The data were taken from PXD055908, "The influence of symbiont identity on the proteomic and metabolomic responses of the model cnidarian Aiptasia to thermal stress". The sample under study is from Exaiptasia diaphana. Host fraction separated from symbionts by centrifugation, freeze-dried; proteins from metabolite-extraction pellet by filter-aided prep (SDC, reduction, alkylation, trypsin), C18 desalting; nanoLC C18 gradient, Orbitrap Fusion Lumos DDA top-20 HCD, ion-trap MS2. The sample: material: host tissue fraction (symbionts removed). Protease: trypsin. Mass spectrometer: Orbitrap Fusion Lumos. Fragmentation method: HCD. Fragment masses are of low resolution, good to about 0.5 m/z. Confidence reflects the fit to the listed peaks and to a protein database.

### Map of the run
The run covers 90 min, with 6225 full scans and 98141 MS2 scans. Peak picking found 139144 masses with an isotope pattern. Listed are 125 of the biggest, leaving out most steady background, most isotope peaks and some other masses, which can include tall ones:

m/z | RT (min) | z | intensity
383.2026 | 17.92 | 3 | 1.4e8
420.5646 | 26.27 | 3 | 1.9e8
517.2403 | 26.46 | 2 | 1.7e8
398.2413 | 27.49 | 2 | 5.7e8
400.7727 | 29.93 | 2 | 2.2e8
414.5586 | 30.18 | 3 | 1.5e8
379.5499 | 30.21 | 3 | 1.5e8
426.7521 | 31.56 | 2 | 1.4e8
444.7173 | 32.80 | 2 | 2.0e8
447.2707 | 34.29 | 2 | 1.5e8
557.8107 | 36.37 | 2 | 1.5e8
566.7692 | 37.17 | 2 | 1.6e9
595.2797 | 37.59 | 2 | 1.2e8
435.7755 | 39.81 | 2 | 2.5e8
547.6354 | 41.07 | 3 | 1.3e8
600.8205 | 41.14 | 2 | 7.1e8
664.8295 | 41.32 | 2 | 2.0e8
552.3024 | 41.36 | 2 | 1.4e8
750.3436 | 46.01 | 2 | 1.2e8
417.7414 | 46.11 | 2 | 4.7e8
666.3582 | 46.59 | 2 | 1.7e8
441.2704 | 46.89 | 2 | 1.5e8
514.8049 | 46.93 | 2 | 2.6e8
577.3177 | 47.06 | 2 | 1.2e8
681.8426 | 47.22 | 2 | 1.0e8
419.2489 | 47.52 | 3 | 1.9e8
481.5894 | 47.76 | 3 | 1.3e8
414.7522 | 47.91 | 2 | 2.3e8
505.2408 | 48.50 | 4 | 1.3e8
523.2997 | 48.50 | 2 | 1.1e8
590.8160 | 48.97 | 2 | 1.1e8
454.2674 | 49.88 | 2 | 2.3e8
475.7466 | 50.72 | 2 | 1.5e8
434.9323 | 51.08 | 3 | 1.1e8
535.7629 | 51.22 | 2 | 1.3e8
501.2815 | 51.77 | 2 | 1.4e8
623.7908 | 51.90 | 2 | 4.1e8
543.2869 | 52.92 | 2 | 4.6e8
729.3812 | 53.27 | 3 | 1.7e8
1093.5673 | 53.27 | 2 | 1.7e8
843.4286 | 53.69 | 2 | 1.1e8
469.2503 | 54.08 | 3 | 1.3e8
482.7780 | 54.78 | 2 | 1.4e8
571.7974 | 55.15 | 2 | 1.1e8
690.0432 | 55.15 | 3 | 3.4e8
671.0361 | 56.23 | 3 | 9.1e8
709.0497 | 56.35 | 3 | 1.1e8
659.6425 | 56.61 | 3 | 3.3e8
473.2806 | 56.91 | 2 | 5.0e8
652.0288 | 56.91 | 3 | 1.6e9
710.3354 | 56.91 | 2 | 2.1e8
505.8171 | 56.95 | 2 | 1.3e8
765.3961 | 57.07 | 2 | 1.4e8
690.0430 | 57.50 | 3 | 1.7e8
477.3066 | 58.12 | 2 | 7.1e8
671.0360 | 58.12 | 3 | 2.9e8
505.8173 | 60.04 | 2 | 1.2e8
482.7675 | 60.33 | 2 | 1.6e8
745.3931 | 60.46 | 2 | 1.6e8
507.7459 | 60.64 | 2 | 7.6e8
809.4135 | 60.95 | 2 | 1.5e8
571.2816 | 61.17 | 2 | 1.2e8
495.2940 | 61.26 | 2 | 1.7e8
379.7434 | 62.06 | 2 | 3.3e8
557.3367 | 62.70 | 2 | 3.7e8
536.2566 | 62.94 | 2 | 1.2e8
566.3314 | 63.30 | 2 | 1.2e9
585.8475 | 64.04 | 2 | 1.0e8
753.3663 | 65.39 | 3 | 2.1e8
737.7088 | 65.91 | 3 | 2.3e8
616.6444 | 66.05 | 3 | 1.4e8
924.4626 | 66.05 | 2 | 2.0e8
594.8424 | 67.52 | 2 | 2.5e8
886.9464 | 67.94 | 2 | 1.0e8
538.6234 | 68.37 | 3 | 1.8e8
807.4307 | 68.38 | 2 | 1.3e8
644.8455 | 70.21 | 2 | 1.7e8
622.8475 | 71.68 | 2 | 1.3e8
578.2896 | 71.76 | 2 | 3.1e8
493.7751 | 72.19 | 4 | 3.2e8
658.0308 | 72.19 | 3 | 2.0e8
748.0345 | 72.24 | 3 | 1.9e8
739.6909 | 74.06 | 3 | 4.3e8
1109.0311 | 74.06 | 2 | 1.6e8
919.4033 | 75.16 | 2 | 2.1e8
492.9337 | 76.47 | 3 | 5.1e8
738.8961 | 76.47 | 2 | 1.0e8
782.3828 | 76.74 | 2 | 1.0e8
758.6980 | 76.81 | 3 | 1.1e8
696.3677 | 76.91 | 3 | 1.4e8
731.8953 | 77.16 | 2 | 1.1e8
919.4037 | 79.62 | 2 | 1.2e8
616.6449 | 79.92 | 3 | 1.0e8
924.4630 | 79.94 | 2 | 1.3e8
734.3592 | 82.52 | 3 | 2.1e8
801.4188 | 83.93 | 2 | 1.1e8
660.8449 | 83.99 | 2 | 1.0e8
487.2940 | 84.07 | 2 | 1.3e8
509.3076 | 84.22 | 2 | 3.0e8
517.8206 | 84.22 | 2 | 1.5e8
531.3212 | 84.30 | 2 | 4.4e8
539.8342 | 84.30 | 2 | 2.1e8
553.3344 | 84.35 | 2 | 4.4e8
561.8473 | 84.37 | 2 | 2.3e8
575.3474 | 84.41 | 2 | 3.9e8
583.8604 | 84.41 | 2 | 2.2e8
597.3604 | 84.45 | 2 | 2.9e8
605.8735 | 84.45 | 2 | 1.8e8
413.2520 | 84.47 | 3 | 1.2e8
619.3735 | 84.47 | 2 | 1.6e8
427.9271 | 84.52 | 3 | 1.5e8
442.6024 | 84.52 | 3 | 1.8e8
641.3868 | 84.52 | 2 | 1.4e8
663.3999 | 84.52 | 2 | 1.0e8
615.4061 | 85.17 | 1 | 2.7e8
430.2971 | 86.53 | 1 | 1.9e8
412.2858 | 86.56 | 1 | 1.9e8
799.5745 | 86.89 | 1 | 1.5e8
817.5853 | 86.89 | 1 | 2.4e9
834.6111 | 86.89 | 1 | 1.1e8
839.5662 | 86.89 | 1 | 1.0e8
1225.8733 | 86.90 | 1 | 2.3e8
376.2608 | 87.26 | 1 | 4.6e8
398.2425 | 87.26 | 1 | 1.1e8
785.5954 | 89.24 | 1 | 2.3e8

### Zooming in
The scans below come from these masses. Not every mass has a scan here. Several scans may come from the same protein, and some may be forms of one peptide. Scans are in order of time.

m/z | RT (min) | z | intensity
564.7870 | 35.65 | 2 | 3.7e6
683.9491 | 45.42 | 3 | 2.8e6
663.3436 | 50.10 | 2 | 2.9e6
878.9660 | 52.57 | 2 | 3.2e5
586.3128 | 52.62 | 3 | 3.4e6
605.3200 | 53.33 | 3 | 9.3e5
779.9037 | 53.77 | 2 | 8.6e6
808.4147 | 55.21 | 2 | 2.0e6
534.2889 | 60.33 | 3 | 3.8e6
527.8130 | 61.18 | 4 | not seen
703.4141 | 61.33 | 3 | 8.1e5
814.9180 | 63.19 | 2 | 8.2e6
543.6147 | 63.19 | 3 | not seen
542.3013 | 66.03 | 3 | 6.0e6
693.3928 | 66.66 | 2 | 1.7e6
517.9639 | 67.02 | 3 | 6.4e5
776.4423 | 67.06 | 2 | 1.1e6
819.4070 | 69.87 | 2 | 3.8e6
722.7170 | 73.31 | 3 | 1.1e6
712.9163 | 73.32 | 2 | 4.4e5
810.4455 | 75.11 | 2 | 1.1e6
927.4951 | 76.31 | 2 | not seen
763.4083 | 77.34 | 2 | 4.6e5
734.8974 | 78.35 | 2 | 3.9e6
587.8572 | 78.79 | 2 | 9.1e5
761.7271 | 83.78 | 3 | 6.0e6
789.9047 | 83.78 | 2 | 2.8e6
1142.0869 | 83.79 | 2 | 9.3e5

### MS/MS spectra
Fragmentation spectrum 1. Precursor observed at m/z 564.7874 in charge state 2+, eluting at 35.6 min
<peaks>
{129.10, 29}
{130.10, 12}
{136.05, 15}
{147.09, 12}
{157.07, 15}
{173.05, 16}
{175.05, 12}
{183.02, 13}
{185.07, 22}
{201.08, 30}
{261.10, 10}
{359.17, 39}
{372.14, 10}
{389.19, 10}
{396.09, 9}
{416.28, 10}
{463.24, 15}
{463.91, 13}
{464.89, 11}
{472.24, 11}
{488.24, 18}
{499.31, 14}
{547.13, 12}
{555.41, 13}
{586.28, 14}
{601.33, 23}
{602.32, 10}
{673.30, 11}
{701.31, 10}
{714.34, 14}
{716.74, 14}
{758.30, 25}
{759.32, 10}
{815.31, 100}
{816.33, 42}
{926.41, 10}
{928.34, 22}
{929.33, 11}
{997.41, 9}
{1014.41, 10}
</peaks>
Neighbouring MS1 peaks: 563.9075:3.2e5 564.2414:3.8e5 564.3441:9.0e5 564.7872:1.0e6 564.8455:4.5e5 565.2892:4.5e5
Potential peptides:
1) EALGGDNLPSR (secure, 99%)
From: Receptor protein-tyrosine kinase (A0A913X049)
What each peak is:
175.05  y1
359.17  y3
472.24  y4
586.28  y5
701.31  y6
758.30  y7
815.31  y8
928.34  y9
201.08  b2
157.07  y1-H2O
183.02  b2-H2O
173.05  a2
926.41  a10
759.32  y7 iso1
816.33  y8 iso1
929.33  y9 iso1

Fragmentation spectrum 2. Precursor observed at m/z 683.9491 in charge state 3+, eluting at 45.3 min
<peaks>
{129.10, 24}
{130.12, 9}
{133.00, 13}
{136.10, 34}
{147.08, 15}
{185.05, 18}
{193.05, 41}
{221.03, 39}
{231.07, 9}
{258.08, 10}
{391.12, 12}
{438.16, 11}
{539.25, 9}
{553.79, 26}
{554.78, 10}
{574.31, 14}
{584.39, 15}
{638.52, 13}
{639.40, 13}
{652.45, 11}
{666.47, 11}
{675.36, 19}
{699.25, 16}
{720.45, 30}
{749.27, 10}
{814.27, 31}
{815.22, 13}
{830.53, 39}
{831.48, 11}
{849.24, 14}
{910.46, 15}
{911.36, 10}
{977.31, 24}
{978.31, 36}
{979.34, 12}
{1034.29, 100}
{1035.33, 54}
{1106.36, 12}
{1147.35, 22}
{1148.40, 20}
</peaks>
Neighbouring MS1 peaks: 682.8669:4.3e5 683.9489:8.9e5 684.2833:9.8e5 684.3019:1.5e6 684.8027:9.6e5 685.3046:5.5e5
Potential peptides:
1) DDC[Carbamidomethyl]GYYGIKEDEC[Carbamidomethyl]VNGR (secure, 99%)
From: P-type domain-containing protein (A0A913Y570)
What each peak is:
849.24  y7
978.31  y8
1106.36  y9
553.79  y9^2+
720.45  y12^2+
830.53  y14^2+
231.07  b2
391.12  b3
136.10  Imm-Y
979.34  y8 iso1

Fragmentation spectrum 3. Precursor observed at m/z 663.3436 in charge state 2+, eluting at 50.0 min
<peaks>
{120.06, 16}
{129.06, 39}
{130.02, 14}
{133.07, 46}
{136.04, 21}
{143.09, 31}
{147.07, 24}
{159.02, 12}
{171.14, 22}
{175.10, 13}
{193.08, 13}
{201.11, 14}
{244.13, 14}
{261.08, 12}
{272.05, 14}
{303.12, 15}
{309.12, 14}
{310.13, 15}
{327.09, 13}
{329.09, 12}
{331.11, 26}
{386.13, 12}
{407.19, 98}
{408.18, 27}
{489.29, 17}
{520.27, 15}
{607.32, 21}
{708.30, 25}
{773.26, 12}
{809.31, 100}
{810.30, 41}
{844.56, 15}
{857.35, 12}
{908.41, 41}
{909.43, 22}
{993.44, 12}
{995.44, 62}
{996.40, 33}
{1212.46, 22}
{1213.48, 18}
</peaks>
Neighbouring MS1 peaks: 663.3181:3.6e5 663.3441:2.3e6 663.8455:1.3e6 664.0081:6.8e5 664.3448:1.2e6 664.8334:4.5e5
Potential peptides:
1) LGC[Carbamidomethyl]SVTTSLPYK (secure, 99%)
From: Receptor protein-tyrosine kinase (A0A913X049)
What each peak is:
147.07  y1
310.13  y2
407.19  y3
520.27  y4
607.32  y5
708.30  y6
809.31  y7
908.41  y8
995.44  y9
1212.46  y11
171.14  b2
331.11  b3
129.06  y1-H2O
143.09  a2
303.12  a3
489.29  a5 or y9-H2O^2+
136.04  Imm-Y
408.18  y3 iso1
810.30  y7 iso1
909.43  y8 iso1
996.40  y9 iso1
1213.48  y11 iso1

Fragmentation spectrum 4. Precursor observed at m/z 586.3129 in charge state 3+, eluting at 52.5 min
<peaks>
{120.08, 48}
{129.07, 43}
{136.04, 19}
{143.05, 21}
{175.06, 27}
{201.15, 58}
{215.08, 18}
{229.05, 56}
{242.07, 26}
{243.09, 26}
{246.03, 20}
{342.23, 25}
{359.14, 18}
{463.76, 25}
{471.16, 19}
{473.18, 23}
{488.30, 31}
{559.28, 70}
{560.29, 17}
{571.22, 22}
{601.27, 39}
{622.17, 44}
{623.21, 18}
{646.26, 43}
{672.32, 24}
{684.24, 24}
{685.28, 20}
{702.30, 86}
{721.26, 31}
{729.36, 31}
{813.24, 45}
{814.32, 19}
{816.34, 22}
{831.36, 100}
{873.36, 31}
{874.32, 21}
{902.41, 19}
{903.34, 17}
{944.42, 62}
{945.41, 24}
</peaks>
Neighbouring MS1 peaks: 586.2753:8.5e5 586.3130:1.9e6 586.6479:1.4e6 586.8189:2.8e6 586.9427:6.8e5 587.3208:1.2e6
Potential peptides:
1) KANAGELEAGSGLAELAR (secure, 99%)
From: EF-hand domain-containing protein (A0A913XUA2)
What each peak is:
175.06  y1
246.03  y2
359.14  y3
488.30  y4
559.28  y5
672.32  y6
729.36  y7
816.34  y8
873.36  y9
944.42  y10
473.18  y10^2+
571.22  b6
684.24  b7
813.24  b8
229.05  y2-NH3
463.76  y10-H2O^2+
471.16  b10^2+ or y4-NH3
560.29  y5 iso1
814.32  b8 iso1
874.32  y9 iso1
945.41  y10 iso1

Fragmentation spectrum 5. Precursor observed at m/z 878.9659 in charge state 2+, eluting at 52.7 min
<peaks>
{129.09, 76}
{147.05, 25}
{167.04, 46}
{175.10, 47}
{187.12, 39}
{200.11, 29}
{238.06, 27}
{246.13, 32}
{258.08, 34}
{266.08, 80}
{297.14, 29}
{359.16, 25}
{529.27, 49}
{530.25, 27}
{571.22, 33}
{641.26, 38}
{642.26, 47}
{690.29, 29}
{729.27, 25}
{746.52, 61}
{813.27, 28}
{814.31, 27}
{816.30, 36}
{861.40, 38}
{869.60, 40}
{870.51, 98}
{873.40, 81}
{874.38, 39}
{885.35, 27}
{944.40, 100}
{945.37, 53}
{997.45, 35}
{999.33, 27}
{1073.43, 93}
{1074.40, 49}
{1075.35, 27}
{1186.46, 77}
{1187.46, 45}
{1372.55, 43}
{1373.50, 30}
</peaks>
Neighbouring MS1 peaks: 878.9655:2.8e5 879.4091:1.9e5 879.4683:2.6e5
The same neutral mass as scan 4, in a different charge state and at about the same time. The peaks in common include that scan's b8, y1, y2, y3, y7, y8, y9 and y10.
Potential peptides:
1) KANAGELEAGSGLAELAR (secure, 99%)
From: EF-hand domain-containing protein (A0A913XUA2)
What each peak is:
175.10  y1
246.13  y2
359.16  y3
729.27  y7
816.30  y8
873.40  y9
944.40  y10
1073.43  y11
1186.46  y12
1372.55  y14
200.11  b2
571.22  b6
813.27  b8
297.14  b3-NH3
869.60  parent-H2O^2+
874.38  y9 iso1
945.37  y10 iso1
1074.40  y11 iso1
1187.46  y12 iso1
1373.50  y14 iso1

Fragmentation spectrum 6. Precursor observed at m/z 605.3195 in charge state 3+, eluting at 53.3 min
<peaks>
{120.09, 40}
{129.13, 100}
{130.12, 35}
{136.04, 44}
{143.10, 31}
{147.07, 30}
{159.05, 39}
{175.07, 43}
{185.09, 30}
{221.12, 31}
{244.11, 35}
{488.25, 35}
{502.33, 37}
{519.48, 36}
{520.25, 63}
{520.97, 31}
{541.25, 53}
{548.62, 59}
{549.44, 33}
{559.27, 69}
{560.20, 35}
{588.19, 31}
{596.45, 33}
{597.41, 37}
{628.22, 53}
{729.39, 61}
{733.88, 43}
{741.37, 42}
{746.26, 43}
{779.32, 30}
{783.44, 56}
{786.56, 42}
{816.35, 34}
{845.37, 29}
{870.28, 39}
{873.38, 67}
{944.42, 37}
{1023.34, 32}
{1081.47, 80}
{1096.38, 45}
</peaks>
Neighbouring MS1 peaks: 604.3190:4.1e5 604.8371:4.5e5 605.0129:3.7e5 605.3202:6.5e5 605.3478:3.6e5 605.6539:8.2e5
Potential peptides:
1) KANAGE[Carbamidomethyl]LEAGSGLAELAR (uncertain, 45%)
2) [Carbamidomethyl]-KANAGELEAGSGLAELAR (outside chance, 15%)
From: EF-hand domain-containing protein (A0A913XUA2), if the peptide is right
What each peak is, assuming the first:
175.07  y1
488.25  y4
559.27  y5
729.39  y7
816.35  y8
873.38  y9
944.42  y10
741.37  b7
870.28  b8
628.22  b6 or b13^2+
560.20  y5 iso1

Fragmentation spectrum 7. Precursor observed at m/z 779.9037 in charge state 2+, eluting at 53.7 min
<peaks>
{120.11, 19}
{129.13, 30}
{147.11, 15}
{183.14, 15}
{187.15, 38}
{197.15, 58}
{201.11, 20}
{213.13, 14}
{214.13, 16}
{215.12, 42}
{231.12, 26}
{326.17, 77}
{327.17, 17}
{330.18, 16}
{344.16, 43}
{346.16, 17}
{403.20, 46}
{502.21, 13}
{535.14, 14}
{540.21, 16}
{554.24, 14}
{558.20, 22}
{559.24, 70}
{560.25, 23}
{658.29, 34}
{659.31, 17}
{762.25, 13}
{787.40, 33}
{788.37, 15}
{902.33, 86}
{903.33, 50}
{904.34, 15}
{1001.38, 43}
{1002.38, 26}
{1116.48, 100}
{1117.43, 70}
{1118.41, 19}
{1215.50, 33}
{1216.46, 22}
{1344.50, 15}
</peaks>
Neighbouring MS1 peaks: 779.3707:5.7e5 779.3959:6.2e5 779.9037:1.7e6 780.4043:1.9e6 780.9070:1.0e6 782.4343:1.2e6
Potential peptides:
1) LTEVDVDEVGVGGAAK (secure, 99%)
From: EF-hand domain-containing protein (A0A913XUA2)
What each peak is:
147.11  y1
346.16  y4
403.20  y5
502.21  y6
559.24  y7
658.29  y8
330.18  y8^2+
787.40  y9
902.33  y10
1001.38  y11
1116.48  y12
1215.50  y13
1344.50  y14
215.12  b2
344.16  b3
558.20  b5
129.13  y1-H2O
201.11  y2-NH3
197.15  b2-H2O
326.17  b3-H2O
540.21  b5-H2O
187.15  a2
560.25  y7 iso1
659.31  y8 iso1
788.37  y9 iso1
903.33  y10 iso1
1002.38  y11 iso1
1117.43  y12 iso1
1216.46  y13 iso1

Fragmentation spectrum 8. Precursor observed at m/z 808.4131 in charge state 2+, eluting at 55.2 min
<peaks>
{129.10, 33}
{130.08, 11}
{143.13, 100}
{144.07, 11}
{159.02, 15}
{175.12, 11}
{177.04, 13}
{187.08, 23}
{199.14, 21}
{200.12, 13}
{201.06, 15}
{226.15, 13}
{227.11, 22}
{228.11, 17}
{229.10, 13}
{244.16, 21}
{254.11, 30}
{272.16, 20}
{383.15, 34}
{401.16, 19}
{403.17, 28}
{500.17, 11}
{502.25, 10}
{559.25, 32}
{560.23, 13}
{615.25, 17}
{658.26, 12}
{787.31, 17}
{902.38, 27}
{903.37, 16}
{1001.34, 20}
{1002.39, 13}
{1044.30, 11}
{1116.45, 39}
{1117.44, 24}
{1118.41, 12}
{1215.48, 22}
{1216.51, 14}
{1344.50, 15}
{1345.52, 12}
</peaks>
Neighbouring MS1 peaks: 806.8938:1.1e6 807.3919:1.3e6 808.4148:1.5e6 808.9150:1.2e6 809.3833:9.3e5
Compared with scan 7, the neutral mass is about 57.02 Da heavier. The peaks in common include that scan's y7, y8, y9, y10, y11, y12, y13 and y14. Shifted by that mass: that scan's b2 to 272.16, b3 to 401.16, b5 to 615.25.
Potential peptides:
1) [Carbamidomethyl]-LTEVDVDEVGVGGAAK (favoured, 65%)
From: EF-hand domain-containing protein (A0A913XUA2), if the peptide is right
What each peak is:
403.17  y5
502.25  y6
559.25  y7
658.26  y8
787.31  y9
902.38  y10
1001.34  y11
1116.45  y12
1215.48  y13
1344.50  y14
272.16  b2
401.16  b3
500.17  b4
615.25  b5
129.10  y1-H2O
201.06  y2-NH3
254.11  b2-H2O
383.15  b3-H2O
143.13  a1
244.16  a2
560.23  y7 iso1
903.37  y10 iso1
1002.39  y11 iso1
1117.44  y12 iso1
1216.51  y13 iso1
1345.52  y14 iso1

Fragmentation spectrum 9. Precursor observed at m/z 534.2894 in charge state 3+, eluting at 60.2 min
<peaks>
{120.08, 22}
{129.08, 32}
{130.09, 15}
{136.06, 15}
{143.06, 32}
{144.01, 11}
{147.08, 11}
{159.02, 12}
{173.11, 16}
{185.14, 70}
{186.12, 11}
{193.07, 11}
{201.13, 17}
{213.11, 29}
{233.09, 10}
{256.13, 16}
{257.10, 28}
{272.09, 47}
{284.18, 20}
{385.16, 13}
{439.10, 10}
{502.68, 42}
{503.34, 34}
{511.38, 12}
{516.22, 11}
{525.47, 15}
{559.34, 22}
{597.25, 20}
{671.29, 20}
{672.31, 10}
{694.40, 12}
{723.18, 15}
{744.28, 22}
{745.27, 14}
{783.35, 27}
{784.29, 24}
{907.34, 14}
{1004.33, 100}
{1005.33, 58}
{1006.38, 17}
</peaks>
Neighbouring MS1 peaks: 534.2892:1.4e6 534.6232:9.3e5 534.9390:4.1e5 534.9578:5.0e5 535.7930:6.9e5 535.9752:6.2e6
Potential peptides:
1) VIAAELPYFTSHPR (secure, 99%)
From: Receptor protein-tyrosine kinase (A0A913X049)
What each peak is:
272.09  y2
744.28  y6
907.34  y7
1004.33  y8
559.34  y9^2+
213.11  b2
284.18  b3
694.40  b7
185.14  a2
256.13  a3
502.68  y8^2+ or b9^2+
597.25  y5 or b6
120.08  Imm-F
136.06  Imm-Y
745.27  y6 iso1
1005.33  y8 iso1

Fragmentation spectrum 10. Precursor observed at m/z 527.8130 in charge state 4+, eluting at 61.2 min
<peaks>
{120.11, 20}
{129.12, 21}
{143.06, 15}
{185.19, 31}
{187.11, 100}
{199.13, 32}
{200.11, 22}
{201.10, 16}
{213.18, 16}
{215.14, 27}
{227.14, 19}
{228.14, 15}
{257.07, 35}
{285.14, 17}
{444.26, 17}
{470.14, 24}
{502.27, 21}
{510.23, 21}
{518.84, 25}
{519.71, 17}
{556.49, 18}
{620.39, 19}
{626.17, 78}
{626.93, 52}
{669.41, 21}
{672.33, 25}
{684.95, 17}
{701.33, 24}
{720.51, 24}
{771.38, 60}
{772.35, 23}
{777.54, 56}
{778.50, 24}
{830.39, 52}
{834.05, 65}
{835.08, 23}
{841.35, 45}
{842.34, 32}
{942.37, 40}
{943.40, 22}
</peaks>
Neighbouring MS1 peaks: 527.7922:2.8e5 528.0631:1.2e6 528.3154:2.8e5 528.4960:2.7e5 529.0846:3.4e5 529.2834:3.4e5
Potential peptides:
1) TIQVLNAVRPAFEPKPLSK (probable, 90%)
From: Receptor protein-tyrosine kinase (A0A913X049)
What each peak is:
444.26  y4
684.95  y12^2+
777.54  y14^2+
518.84  y14^3+
834.05  y15^2+
556.49  y15^3+
215.14  b2
129.12  y1-H2O
187.11  a2
669.41  y6 or b6
720.51  b13^2+ or y13^2+
120.11  Imm-F

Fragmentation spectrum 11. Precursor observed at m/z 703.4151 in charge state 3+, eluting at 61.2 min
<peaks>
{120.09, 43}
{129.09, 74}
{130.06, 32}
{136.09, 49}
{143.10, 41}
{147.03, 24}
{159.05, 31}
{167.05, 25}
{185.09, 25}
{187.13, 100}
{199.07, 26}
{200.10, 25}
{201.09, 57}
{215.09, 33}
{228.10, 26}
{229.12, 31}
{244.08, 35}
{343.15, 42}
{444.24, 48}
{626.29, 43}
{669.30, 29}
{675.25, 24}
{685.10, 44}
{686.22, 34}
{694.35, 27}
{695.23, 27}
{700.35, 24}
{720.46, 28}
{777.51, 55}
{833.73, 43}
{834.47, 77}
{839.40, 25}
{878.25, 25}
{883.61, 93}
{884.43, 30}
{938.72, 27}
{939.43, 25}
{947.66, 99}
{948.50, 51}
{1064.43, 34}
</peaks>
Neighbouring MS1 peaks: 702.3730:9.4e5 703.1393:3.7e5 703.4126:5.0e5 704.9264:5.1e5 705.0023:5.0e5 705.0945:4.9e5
The same neutral mass as scan 10, at another charge and at about the same time. The peaks in common include that scan's b2, y4, y12^2+, y14^2+ and y15^2+.
Potential peptides:
1) TIQVLNAVRPAFEPKPLSK (secure, 99%)
From: Receptor protein-tyrosine kinase (A0A913X049)
What each peak is:
147.03  y1
444.24  y4
685.10  y12^2+
777.51  y14^2+
834.47  y15^2+
883.61  y16^2+
947.66  y17^2+
215.09  b2
343.15  b3
839.40  b8
129.09  y1-H2O
187.13  a2
669.30  y6 or b6
720.46  b13^2+ or y13^2+
120.09  Imm-F

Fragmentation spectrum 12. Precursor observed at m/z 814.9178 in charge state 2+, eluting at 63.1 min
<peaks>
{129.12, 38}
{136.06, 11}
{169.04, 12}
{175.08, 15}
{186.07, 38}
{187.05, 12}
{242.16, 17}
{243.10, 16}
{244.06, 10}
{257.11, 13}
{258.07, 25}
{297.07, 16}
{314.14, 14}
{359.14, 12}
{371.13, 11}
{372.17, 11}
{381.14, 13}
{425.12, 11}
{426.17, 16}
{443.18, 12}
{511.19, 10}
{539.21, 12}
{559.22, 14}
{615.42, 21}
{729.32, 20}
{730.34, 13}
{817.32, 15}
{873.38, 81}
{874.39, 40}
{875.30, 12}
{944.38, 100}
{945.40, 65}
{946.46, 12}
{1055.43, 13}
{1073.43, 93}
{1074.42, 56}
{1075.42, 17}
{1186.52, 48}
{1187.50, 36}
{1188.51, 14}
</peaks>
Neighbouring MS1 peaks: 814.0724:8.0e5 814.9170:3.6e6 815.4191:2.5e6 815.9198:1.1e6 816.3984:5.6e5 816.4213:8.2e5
Compared with scan 4, the neutral mass is about 128.10 Da lighter. Recurring here: that scan's y1, y3, y5, y7, y9 and y10. Shifted by that mass: that scan's b6 to 443.18 (b5 here).
Potential peptides:
1) ANAGELEAGSGLAELAR (secure, 99%)
From: EF-hand domain-containing protein (A0A913XUA2)
What each peak is:
175.08  y1
359.14  y3
559.22  y5
729.32  y7
873.38  y9
944.38  y10
1073.43  y11
1186.52  y12
186.07  b2
257.11  b3
314.14  b4
443.18  b5
1055.43  y11-H2O
169.04  b2-NH3
297.07  b4-NH3
425.12  b5-H2O
426.17  b5-NH3
539.21  b6-NH3
874.39  y9 iso1
945.40  y10 iso1
1074.42  y11 iso1
1187.50  y12 iso1

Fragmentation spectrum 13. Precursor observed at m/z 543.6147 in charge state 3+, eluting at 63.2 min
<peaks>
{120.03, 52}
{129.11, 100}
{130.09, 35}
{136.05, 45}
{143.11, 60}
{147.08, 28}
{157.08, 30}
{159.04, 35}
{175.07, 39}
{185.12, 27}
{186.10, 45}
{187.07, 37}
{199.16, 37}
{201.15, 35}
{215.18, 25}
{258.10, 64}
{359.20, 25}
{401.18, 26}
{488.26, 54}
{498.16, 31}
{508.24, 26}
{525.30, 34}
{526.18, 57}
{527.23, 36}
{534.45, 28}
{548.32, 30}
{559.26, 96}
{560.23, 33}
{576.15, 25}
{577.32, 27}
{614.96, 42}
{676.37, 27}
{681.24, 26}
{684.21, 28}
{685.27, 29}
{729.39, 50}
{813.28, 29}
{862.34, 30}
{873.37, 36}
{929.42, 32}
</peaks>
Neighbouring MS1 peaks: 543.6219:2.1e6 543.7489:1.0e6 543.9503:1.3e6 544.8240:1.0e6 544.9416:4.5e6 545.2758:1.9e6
Same neutral mass as scan 12, at another charge and at about the same time. The peaks in common include scan 12's b2, y1, y3, y5, y7 and y9.
Potential peptides:
1) ANAGELEAGSGLAELAR (secure, 99%)
From: EF-hand domain-containing protein (A0A913XUA2)
What each peak is:
175.07  y1
359.20  y3
488.26  y4
559.26  y5
729.39  y7
873.37  y9
186.10  b2
685.27  b7
813.28  b9
157.08  y1-H2O
560.23  y5 iso1

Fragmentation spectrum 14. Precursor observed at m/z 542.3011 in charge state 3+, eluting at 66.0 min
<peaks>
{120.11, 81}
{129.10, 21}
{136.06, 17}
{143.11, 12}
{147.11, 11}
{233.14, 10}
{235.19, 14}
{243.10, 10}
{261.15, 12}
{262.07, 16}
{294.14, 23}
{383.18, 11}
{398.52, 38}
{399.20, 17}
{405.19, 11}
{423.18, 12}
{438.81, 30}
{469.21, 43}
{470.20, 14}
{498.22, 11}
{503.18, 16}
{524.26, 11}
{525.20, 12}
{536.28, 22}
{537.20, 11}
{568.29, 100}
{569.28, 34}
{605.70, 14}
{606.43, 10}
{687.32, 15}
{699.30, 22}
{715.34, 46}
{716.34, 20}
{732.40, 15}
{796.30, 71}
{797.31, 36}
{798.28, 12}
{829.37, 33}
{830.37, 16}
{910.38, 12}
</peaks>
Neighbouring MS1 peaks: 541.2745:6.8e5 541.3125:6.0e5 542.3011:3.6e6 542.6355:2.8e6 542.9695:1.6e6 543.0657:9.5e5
Potential peptides:
1) RQIAVFNPYIEFK (secure, 99%)
From: EF-hand domain-containing protein (A0A913XUA2)
What each peak is:
147.11  y1
294.14  y2
423.18  y3
536.28  y4
699.30  y5
796.30  y6
398.52  y6^2+
910.38  y7
143.11  b2^2+
469.21  b4
235.19  b4^2+
568.29  b5
715.34  b6
829.37  b7
405.19  y3-H2O
129.10  a1 or y1-H2O
120.11  Imm-F
136.06  Imm-Y
470.20  b4 iso1
569.28  b5 iso1
716.34  b6 iso1
797.31  y6 iso1
830.37  b7 iso1

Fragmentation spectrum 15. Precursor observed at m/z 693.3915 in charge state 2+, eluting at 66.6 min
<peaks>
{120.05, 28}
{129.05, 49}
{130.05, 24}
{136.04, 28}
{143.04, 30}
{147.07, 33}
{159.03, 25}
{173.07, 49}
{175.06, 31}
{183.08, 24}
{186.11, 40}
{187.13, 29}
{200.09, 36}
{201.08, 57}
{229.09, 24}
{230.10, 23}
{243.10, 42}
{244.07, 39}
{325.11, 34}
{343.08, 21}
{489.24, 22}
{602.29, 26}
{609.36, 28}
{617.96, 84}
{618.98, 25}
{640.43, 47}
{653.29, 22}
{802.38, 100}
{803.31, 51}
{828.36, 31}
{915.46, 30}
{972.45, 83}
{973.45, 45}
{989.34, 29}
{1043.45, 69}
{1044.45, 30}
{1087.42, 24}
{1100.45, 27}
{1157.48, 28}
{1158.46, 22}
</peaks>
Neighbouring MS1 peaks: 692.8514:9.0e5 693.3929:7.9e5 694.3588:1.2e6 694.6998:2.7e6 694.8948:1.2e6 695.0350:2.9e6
Potential peptides:
1) EVNAGISLLNTVR (secure, 99%)
From: Dynein heavy chain, cytoplasmic (A0A913YV47)
What each peak is:
175.06  y1
489.24  y4
602.29  y5
802.38  y7
915.46  y8
972.45  y9
1043.45  y10
1157.48  y11
229.09  b2
343.08  b3
325.11  b3-H2O
653.29  b7-H2O
201.08  a2
803.31  y7 iso1
973.45  y9 iso1
1044.45  y10 iso1
1158.46  y11 iso1

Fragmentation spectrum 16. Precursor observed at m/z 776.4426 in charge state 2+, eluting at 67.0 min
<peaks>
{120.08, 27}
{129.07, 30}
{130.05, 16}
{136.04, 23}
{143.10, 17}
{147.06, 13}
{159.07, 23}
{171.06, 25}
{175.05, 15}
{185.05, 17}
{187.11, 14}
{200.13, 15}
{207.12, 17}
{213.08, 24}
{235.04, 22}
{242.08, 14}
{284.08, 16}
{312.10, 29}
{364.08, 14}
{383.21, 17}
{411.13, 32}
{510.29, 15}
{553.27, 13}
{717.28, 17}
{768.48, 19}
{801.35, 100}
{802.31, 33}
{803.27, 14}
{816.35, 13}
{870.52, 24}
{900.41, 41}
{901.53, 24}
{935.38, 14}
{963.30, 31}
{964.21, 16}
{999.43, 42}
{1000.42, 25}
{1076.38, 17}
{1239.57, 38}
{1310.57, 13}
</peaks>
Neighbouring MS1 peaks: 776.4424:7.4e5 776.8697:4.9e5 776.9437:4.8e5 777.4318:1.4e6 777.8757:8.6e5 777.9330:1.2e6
Potential peptides:
1) VAAPDVVVPTIDTVR (probable, 90%)
From: Dynein heavy chain, cytoplasmic (A0A913YV47)
What each peak is:
175.05  y1
801.35  y7
900.41  y8
999.43  y9
1310.57  y12
171.06  b2
242.08  b3
553.27  b6
143.10  a2
802.31  y7 iso1
901.53  y8 iso1
1000.42  y9 iso1

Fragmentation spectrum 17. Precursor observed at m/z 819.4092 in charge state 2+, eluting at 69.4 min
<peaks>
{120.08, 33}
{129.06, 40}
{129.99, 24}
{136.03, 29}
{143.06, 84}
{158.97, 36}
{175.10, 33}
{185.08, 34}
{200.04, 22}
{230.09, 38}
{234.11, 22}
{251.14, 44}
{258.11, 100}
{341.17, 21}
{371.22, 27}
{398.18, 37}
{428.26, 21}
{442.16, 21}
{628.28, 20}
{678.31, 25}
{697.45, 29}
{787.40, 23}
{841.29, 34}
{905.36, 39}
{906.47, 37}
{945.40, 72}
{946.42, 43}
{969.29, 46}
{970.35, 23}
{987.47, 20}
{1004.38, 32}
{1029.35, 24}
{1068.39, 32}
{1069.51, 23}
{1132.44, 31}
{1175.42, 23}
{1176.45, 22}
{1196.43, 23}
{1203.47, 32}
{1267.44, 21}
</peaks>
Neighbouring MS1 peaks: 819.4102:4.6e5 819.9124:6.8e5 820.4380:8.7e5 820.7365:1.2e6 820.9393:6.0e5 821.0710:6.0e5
Potential peptides:
1) WAIAQVQYADM[Oxidation]LGR (secure, 98%)
From: Dynein heavy chain, cytoplasmic (A0A913YV47)
What each peak is:
175.10  y1
678.31  y6
841.29  y7
969.29  y8
1068.39  y9
1196.43  y10
1267.44  y11
258.11  b2
371.22  b3
442.16  b4
230.09  a2
136.03  Imm-Y
970.35  y8 iso1
1069.51  y9 iso1

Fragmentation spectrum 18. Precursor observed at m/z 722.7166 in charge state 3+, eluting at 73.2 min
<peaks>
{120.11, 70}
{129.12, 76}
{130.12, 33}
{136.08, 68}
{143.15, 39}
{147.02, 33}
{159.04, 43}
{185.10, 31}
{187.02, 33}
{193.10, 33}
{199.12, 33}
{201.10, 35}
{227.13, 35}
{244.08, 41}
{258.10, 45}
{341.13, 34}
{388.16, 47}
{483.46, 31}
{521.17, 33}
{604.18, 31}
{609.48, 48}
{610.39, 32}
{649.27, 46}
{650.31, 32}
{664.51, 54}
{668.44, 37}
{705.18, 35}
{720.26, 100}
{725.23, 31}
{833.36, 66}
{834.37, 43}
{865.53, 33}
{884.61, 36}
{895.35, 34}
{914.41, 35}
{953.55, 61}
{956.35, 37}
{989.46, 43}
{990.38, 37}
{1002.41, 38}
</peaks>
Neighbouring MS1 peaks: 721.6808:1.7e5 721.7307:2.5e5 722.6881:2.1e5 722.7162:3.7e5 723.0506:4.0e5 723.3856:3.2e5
Potential peptides:
1) [Gln->pyro-Glu]-QDIPESSKPVIGVLAQETSGK (secure, 99%)
From: folate gamma-glutamyl hydrolase (A0A913YJE4)
What each peak is:
147.02  y1
521.17  y5
649.27  y6
720.26  y7
833.36  y8
989.46  y10
865.53  y17^2+
227.13  b2
834.37  y8 iso1

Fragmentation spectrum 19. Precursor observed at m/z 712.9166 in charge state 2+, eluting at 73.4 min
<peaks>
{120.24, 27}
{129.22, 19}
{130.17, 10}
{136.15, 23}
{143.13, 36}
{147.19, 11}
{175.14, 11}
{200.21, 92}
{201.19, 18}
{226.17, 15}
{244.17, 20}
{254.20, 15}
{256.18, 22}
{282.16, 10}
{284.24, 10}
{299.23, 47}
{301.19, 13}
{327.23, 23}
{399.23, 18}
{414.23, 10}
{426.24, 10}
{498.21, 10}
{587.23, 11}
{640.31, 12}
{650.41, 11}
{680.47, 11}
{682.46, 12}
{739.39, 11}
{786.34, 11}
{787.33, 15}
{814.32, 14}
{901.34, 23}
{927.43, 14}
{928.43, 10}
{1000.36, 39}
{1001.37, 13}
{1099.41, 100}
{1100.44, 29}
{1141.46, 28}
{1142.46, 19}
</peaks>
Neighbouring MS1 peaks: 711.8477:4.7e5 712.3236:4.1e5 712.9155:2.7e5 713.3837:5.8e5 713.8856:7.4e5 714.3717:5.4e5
Potential peptides:
1) [Carbamidomethyl]-IIDVLNIQGVQR (uncertain, 60%)
From: Dynein heavy chain, cytoplasmic (A0A913YV47), if the peptide is right
What each peak is:
175.14  y1
587.23  y5
814.32  y7
927.43  y8
1141.46  y10
284.24  b2
399.23  b3
498.21  b4
143.13  a1
256.18  a2
928.43  y8 iso1
1142.46  y10 iso1

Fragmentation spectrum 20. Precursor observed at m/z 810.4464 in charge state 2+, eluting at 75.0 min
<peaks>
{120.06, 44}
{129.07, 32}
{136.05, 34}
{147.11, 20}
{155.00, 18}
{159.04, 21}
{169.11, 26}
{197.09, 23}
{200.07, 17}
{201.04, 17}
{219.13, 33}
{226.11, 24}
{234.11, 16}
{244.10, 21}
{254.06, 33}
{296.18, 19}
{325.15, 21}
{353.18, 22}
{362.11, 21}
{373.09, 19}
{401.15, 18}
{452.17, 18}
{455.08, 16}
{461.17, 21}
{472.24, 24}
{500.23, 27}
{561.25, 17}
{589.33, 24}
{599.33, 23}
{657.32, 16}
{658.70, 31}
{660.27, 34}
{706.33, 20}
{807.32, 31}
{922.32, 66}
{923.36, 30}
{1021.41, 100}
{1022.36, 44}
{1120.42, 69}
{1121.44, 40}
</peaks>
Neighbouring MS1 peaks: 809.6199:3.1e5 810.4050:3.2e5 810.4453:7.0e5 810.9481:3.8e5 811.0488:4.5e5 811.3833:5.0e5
Potential peptides:
1) VFGPVVVDFAQVQSK (secure, 99%)
From: Dynein heavy chain, cytoplasmic (A0A913YV47)
What each peak is:
147.11  y1
234.11  y2
362.11  y3
461.17  y4
589.33  y5
660.27  y6
807.32  y7
922.32  y8
1021.41  y9
1120.42  y10
561.25  y10^2+
658.70  y12^2+
401.15  b4
500.23  b5
599.33  b6
129.07  y1-H2O
219.13  a2
373.09  a4
472.24  a5
120.06  Imm-F
923.36  y8 iso1
1022.36  y9 iso1
1121.44  y10 iso1

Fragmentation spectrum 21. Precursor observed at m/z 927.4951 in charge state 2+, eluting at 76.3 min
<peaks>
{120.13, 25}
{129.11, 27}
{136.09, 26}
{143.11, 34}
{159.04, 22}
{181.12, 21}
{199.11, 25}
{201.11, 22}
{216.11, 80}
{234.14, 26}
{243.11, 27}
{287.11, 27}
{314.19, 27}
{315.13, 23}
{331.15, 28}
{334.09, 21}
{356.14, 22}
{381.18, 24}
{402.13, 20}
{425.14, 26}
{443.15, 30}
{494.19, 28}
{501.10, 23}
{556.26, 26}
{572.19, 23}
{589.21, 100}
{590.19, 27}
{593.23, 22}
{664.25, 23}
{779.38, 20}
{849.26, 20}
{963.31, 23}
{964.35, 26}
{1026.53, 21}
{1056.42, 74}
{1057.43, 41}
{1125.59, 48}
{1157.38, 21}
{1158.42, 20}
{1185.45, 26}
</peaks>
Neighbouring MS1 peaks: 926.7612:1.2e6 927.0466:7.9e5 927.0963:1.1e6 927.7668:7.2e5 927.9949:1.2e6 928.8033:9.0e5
Potential peptides:
1) EALELIEPGTLVPSEEK (probable, 90%)
From: Dynein heavy chain, cytoplasmic (A0A913YV47)
What each peak is:
589.21  y5
1056.42  y10
1185.45  y11
593.23  y11^2+
201.11  b2
314.19  b3
443.15  b4
556.26  b5
129.11  y1-H2O
572.19  y5-NH3
425.14  b4-H2O
590.19  y5 iso1
1057.43  y10 iso1

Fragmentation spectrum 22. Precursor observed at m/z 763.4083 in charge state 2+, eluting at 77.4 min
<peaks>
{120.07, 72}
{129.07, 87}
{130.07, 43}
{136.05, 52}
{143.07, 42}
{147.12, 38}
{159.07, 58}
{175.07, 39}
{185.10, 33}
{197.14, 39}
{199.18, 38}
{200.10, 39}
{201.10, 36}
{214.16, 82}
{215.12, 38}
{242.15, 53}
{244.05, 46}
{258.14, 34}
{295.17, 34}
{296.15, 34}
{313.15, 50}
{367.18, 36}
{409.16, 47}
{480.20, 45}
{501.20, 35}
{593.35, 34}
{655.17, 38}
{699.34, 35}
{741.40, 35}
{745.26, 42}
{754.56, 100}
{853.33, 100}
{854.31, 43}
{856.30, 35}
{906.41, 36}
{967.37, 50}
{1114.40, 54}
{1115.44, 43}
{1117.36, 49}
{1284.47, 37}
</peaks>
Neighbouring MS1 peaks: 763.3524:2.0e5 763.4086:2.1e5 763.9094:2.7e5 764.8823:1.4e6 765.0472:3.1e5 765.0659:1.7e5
Potential peptides:
1) QIAVFNPYIE[Carbamidomethyl]FK (favoured, 75%)
From: EF-hand domain-containing protein (A0A913XUA2), if the peptide is right
What each peak is:
147.12  y1
480.20  y3
593.35  y4
853.33  y6
967.37  y7
1114.40  y8
1284.47  y10
699.34  y11^2+
242.15  b2
313.15  b3
129.07  y1-H2O
295.17  b3-H2O
296.15  b3-NH3
214.16  a2
754.56  parent-H2O^2+
120.07  Imm-F
136.05  Imm-Y
854.31  y6 iso1
1115.44  y8 iso1

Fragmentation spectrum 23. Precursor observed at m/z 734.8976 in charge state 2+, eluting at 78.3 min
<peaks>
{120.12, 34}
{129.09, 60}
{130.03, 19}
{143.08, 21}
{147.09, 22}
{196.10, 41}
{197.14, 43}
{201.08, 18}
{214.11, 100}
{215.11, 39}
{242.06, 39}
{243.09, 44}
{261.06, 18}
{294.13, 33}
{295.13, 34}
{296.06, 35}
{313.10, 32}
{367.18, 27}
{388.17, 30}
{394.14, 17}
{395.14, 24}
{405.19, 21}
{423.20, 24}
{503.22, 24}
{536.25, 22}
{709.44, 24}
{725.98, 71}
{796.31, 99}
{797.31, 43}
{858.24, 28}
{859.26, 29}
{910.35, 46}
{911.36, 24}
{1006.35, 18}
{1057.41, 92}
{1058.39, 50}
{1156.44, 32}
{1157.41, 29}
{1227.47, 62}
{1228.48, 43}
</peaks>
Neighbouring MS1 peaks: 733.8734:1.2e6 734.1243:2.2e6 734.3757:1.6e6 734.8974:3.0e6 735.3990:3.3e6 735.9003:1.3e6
Compared with scan 14, this peptide measures about 156.10 Da lighter. Shared peaks include scan 14's y1, y2, y3, y4, y6 and y7. Shifted by that mass: scan 14's b4 to 313.10 (b3 here).
Potential peptides:
1) QIAVFNPYIEFK (secure, 99%)
From: EF-hand domain-containing protein (A0A913XUA2)
What each peak is:
147.09  y1
294.13  y2
423.20  y3
536.25  y4
796.31  y6
910.35  y7
1057.41  y8
1156.44  y9
1227.47  y10
242.06  b2
313.10  b3
129.09  y1-H2O
405.19  y3-H2O
295.13  b3-H2O
296.06  b3-NH3
394.14  b4-H2O
395.14  b4-NH3
214.11  a2
725.98  parent-H2O^2+
120.12  Imm-F
797.31  y6 iso1
911.36  y7 iso1
1058.39  y8 iso1
1157.41  y9 iso1
1228.48  y10 iso1

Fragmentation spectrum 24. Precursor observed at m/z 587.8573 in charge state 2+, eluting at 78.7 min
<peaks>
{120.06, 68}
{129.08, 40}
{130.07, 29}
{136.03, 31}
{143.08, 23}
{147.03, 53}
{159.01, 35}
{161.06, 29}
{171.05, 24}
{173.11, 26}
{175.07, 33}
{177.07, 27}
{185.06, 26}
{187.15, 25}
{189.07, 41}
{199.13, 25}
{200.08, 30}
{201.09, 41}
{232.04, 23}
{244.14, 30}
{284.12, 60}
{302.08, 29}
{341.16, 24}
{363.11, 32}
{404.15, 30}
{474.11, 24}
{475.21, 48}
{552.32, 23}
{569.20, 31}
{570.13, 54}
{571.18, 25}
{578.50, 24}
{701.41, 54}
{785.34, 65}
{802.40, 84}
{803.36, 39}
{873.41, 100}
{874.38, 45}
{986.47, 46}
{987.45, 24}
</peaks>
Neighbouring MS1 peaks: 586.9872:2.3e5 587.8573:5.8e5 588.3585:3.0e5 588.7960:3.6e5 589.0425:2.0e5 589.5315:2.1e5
Potential peptides:
1) TSLATLLASAVK (secure, 99%)
From: Dynein heavy chain, cytoplasmic (A0A913YV47)
What each peak is:
147.03  y1
404.15  y4
475.21  y5
701.41  y7
802.40  y8
873.41  y9
986.47  y10
189.07  b2
302.08  b3
474.11  b5
129.08  y1-H2O
171.05  b2-H2O
284.12  b3-H2O
569.20  b6-H2O
161.06  a2
803.36  y8 iso1
874.38  y9 iso1
987.45  y10 iso1

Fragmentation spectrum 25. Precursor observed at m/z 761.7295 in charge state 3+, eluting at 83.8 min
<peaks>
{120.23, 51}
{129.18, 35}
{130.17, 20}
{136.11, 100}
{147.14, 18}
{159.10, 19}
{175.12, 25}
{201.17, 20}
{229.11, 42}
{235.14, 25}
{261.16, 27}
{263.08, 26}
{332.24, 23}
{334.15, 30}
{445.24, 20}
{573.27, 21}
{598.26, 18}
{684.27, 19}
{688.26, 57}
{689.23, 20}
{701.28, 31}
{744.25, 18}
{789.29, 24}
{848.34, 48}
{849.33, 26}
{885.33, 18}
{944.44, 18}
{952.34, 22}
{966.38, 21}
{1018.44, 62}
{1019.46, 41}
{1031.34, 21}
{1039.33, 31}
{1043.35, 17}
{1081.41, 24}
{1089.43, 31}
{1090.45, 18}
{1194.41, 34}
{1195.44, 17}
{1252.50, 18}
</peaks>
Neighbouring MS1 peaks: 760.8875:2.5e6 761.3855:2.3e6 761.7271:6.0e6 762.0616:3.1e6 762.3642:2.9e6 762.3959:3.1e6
Potential peptides:
1) TTLDNATSVQYAGLFQQLANK (secure, 99%)
From: Roadblock/LAMTOR2 domain-containing protein (A0A913Y7P0)
What each peak is:
147.14  y1
261.16  y2
332.24  y3
445.24  y4
573.27  y5
701.28  y6
848.34  y7
1018.44  y9
1089.43  y10
1252.50  y11
1031.34  b10
1194.41  b11
684.27  y6-NH3
944.44  y8-NH3
885.33  b9-H2O
598.26  b6-H2O or b11^2+
136.11  Imm-Y
849.33  y7 iso1
1019.46  y9 iso1
1090.45  y10 iso1
1195.44  b11 iso1

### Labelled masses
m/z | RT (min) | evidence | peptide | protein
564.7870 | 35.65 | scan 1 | EALGGDNLPSR | Receptor protein-tyrosine kinase (A0A913X049)
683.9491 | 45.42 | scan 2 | DDC[Carbamidomethyl]GYYGIKEDEC[Carbamidomethyl]VNGR | P-type domain-containing protein (A0A913Y570)
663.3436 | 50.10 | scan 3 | LGC[Carbamidomethyl]SVTTSLPYK | Receptor protein-tyrosine kinase (A0A913X049)
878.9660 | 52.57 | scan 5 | KANAGELEAGSGLAELAR | EF-hand domain-containing protein (A0A913XUA2)
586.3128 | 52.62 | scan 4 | KANAGELEAGSGLAELAR | EF-hand domain-containing protein (A0A913XUA2)
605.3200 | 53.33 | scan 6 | KANAGE[Carbamidomethyl]LEAGSGLAELAR (only a guess) | EF-hand domain-containing protein (A0A913XUA2), if the peptide is right
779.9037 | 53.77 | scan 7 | LTEVDVDEVGVGGAAK | EF-hand domain-containing protein (A0A913XUA2)
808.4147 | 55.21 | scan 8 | [Carbamidomethyl]-LTEVDVDEVGVGGAAK (uncertain) | EF-hand domain-containing protein (A0A913XUA2), if the peptide is right
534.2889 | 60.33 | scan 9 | VIAAELPYFTSHPR | Receptor protein-tyrosine kinase (A0A913X049)
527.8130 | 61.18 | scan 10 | TIQVLNAVRPAFEPKPLSK | Receptor protein-tyrosine kinase (A0A913X049)
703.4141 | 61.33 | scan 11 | TIQVLNAVRPAFEPKPLSK | Receptor protein-tyrosine kinase (A0A913X049)
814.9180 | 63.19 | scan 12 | ANAGELEAGSGLAELAR | EF-hand domain-containing protein (A0A913XUA2)
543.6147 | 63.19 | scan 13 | ANAGELEAGSGLAELAR | EF-hand domain-containing protein (A0A913XUA2)
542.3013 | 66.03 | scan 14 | RQIAVFNPYIEFK | EF-hand domain-containing protein (A0A913XUA2)
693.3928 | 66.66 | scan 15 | EVNAGISLLNTVR | Dynein heavy chain, cytoplasmic (A0A913YV47)
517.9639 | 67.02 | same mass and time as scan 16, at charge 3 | VAAPDVVVPTIDTVR | Dynein heavy chain, cytoplasmic (A0A913YV47)
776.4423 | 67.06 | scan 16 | VAAPDVVVPTIDTVR | Dynein heavy chain, cytoplasmic (A0A913YV47)
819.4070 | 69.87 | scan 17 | WAIAQVQYADM[Oxidation]LGR | Dynein heavy chain, cytoplasmic (A0A913YV47)
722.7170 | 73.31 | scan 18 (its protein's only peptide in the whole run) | [Gln->pyro-Glu]-QDIPESSKPVIGVLAQETSGK | folate gamma-glutamyl hydrolase (A0A913YJE4) (rests on one peptide)
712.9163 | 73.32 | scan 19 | [Carbamidomethyl]-IIDVLNIQGVQR (uncertain) | Dynein heavy chain, cytoplasmic (A0A913YV47), if the peptide is right
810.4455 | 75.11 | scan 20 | VFGPVVVDFAQVQSK | Dynein heavy chain, cytoplasmic (A0A913YV47)
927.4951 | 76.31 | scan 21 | EALELIEPGTLVPSEEK | Dynein heavy chain, cytoplasmic (A0A913YV47)
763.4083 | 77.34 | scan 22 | QIAVFNPYIE[Carbamidomethyl]FK (uncertain) | EF-hand domain-containing protein (A0A913XUA2), if the peptide is right
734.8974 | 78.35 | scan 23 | QIAVFNPYIEFK | EF-hand domain-containing protein (A0A913XUA2)
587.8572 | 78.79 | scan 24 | TSLATLLASAVK | Dynein heavy chain, cytoplasmic (A0A913YV47)
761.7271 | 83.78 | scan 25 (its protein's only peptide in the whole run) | TTLDNATSVQYAGLFQQLANK | Roadblock/LAMTOR2 domain-containing protein (A0A913Y7P0) (rests on one peptide)
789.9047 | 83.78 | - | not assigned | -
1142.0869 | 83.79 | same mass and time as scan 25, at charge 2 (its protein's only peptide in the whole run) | TTLDNATSVQYAGLFQQLANK | Roadblock/LAMTOR2 domain-containing protein (A0A913Y7P0) (rests on one peptide)

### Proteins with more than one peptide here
- Scans 1, 3, 9, 10 and 11: 4 peptides of Receptor protein-tyrosine kinase (A0A913X049). These scans cover residues 215-233, 397-410, 422-433 and 619-629 of its 1029 residues.
- Scans 4, 5, 7, 12, 13, 14 and 23: 5 peptides of EF-hand domain-containing protein (A0A913XUA2). These scans cover residues 26-38 and 110-143 of its 193 residues. Scans 6, 8 and 22 may belong here too.
- Scans 15, 16, 17, 20, 21 and 24: 6 peptides of Dynein heavy chain, cytoplasmic (A0A913YV47). These scans cover residues 1106-1120, 1307-1323, 1716-1727, 2558-2572, 3391-3404 and 4430-4442 of its 4667 residues. Scan 19 may belong here too.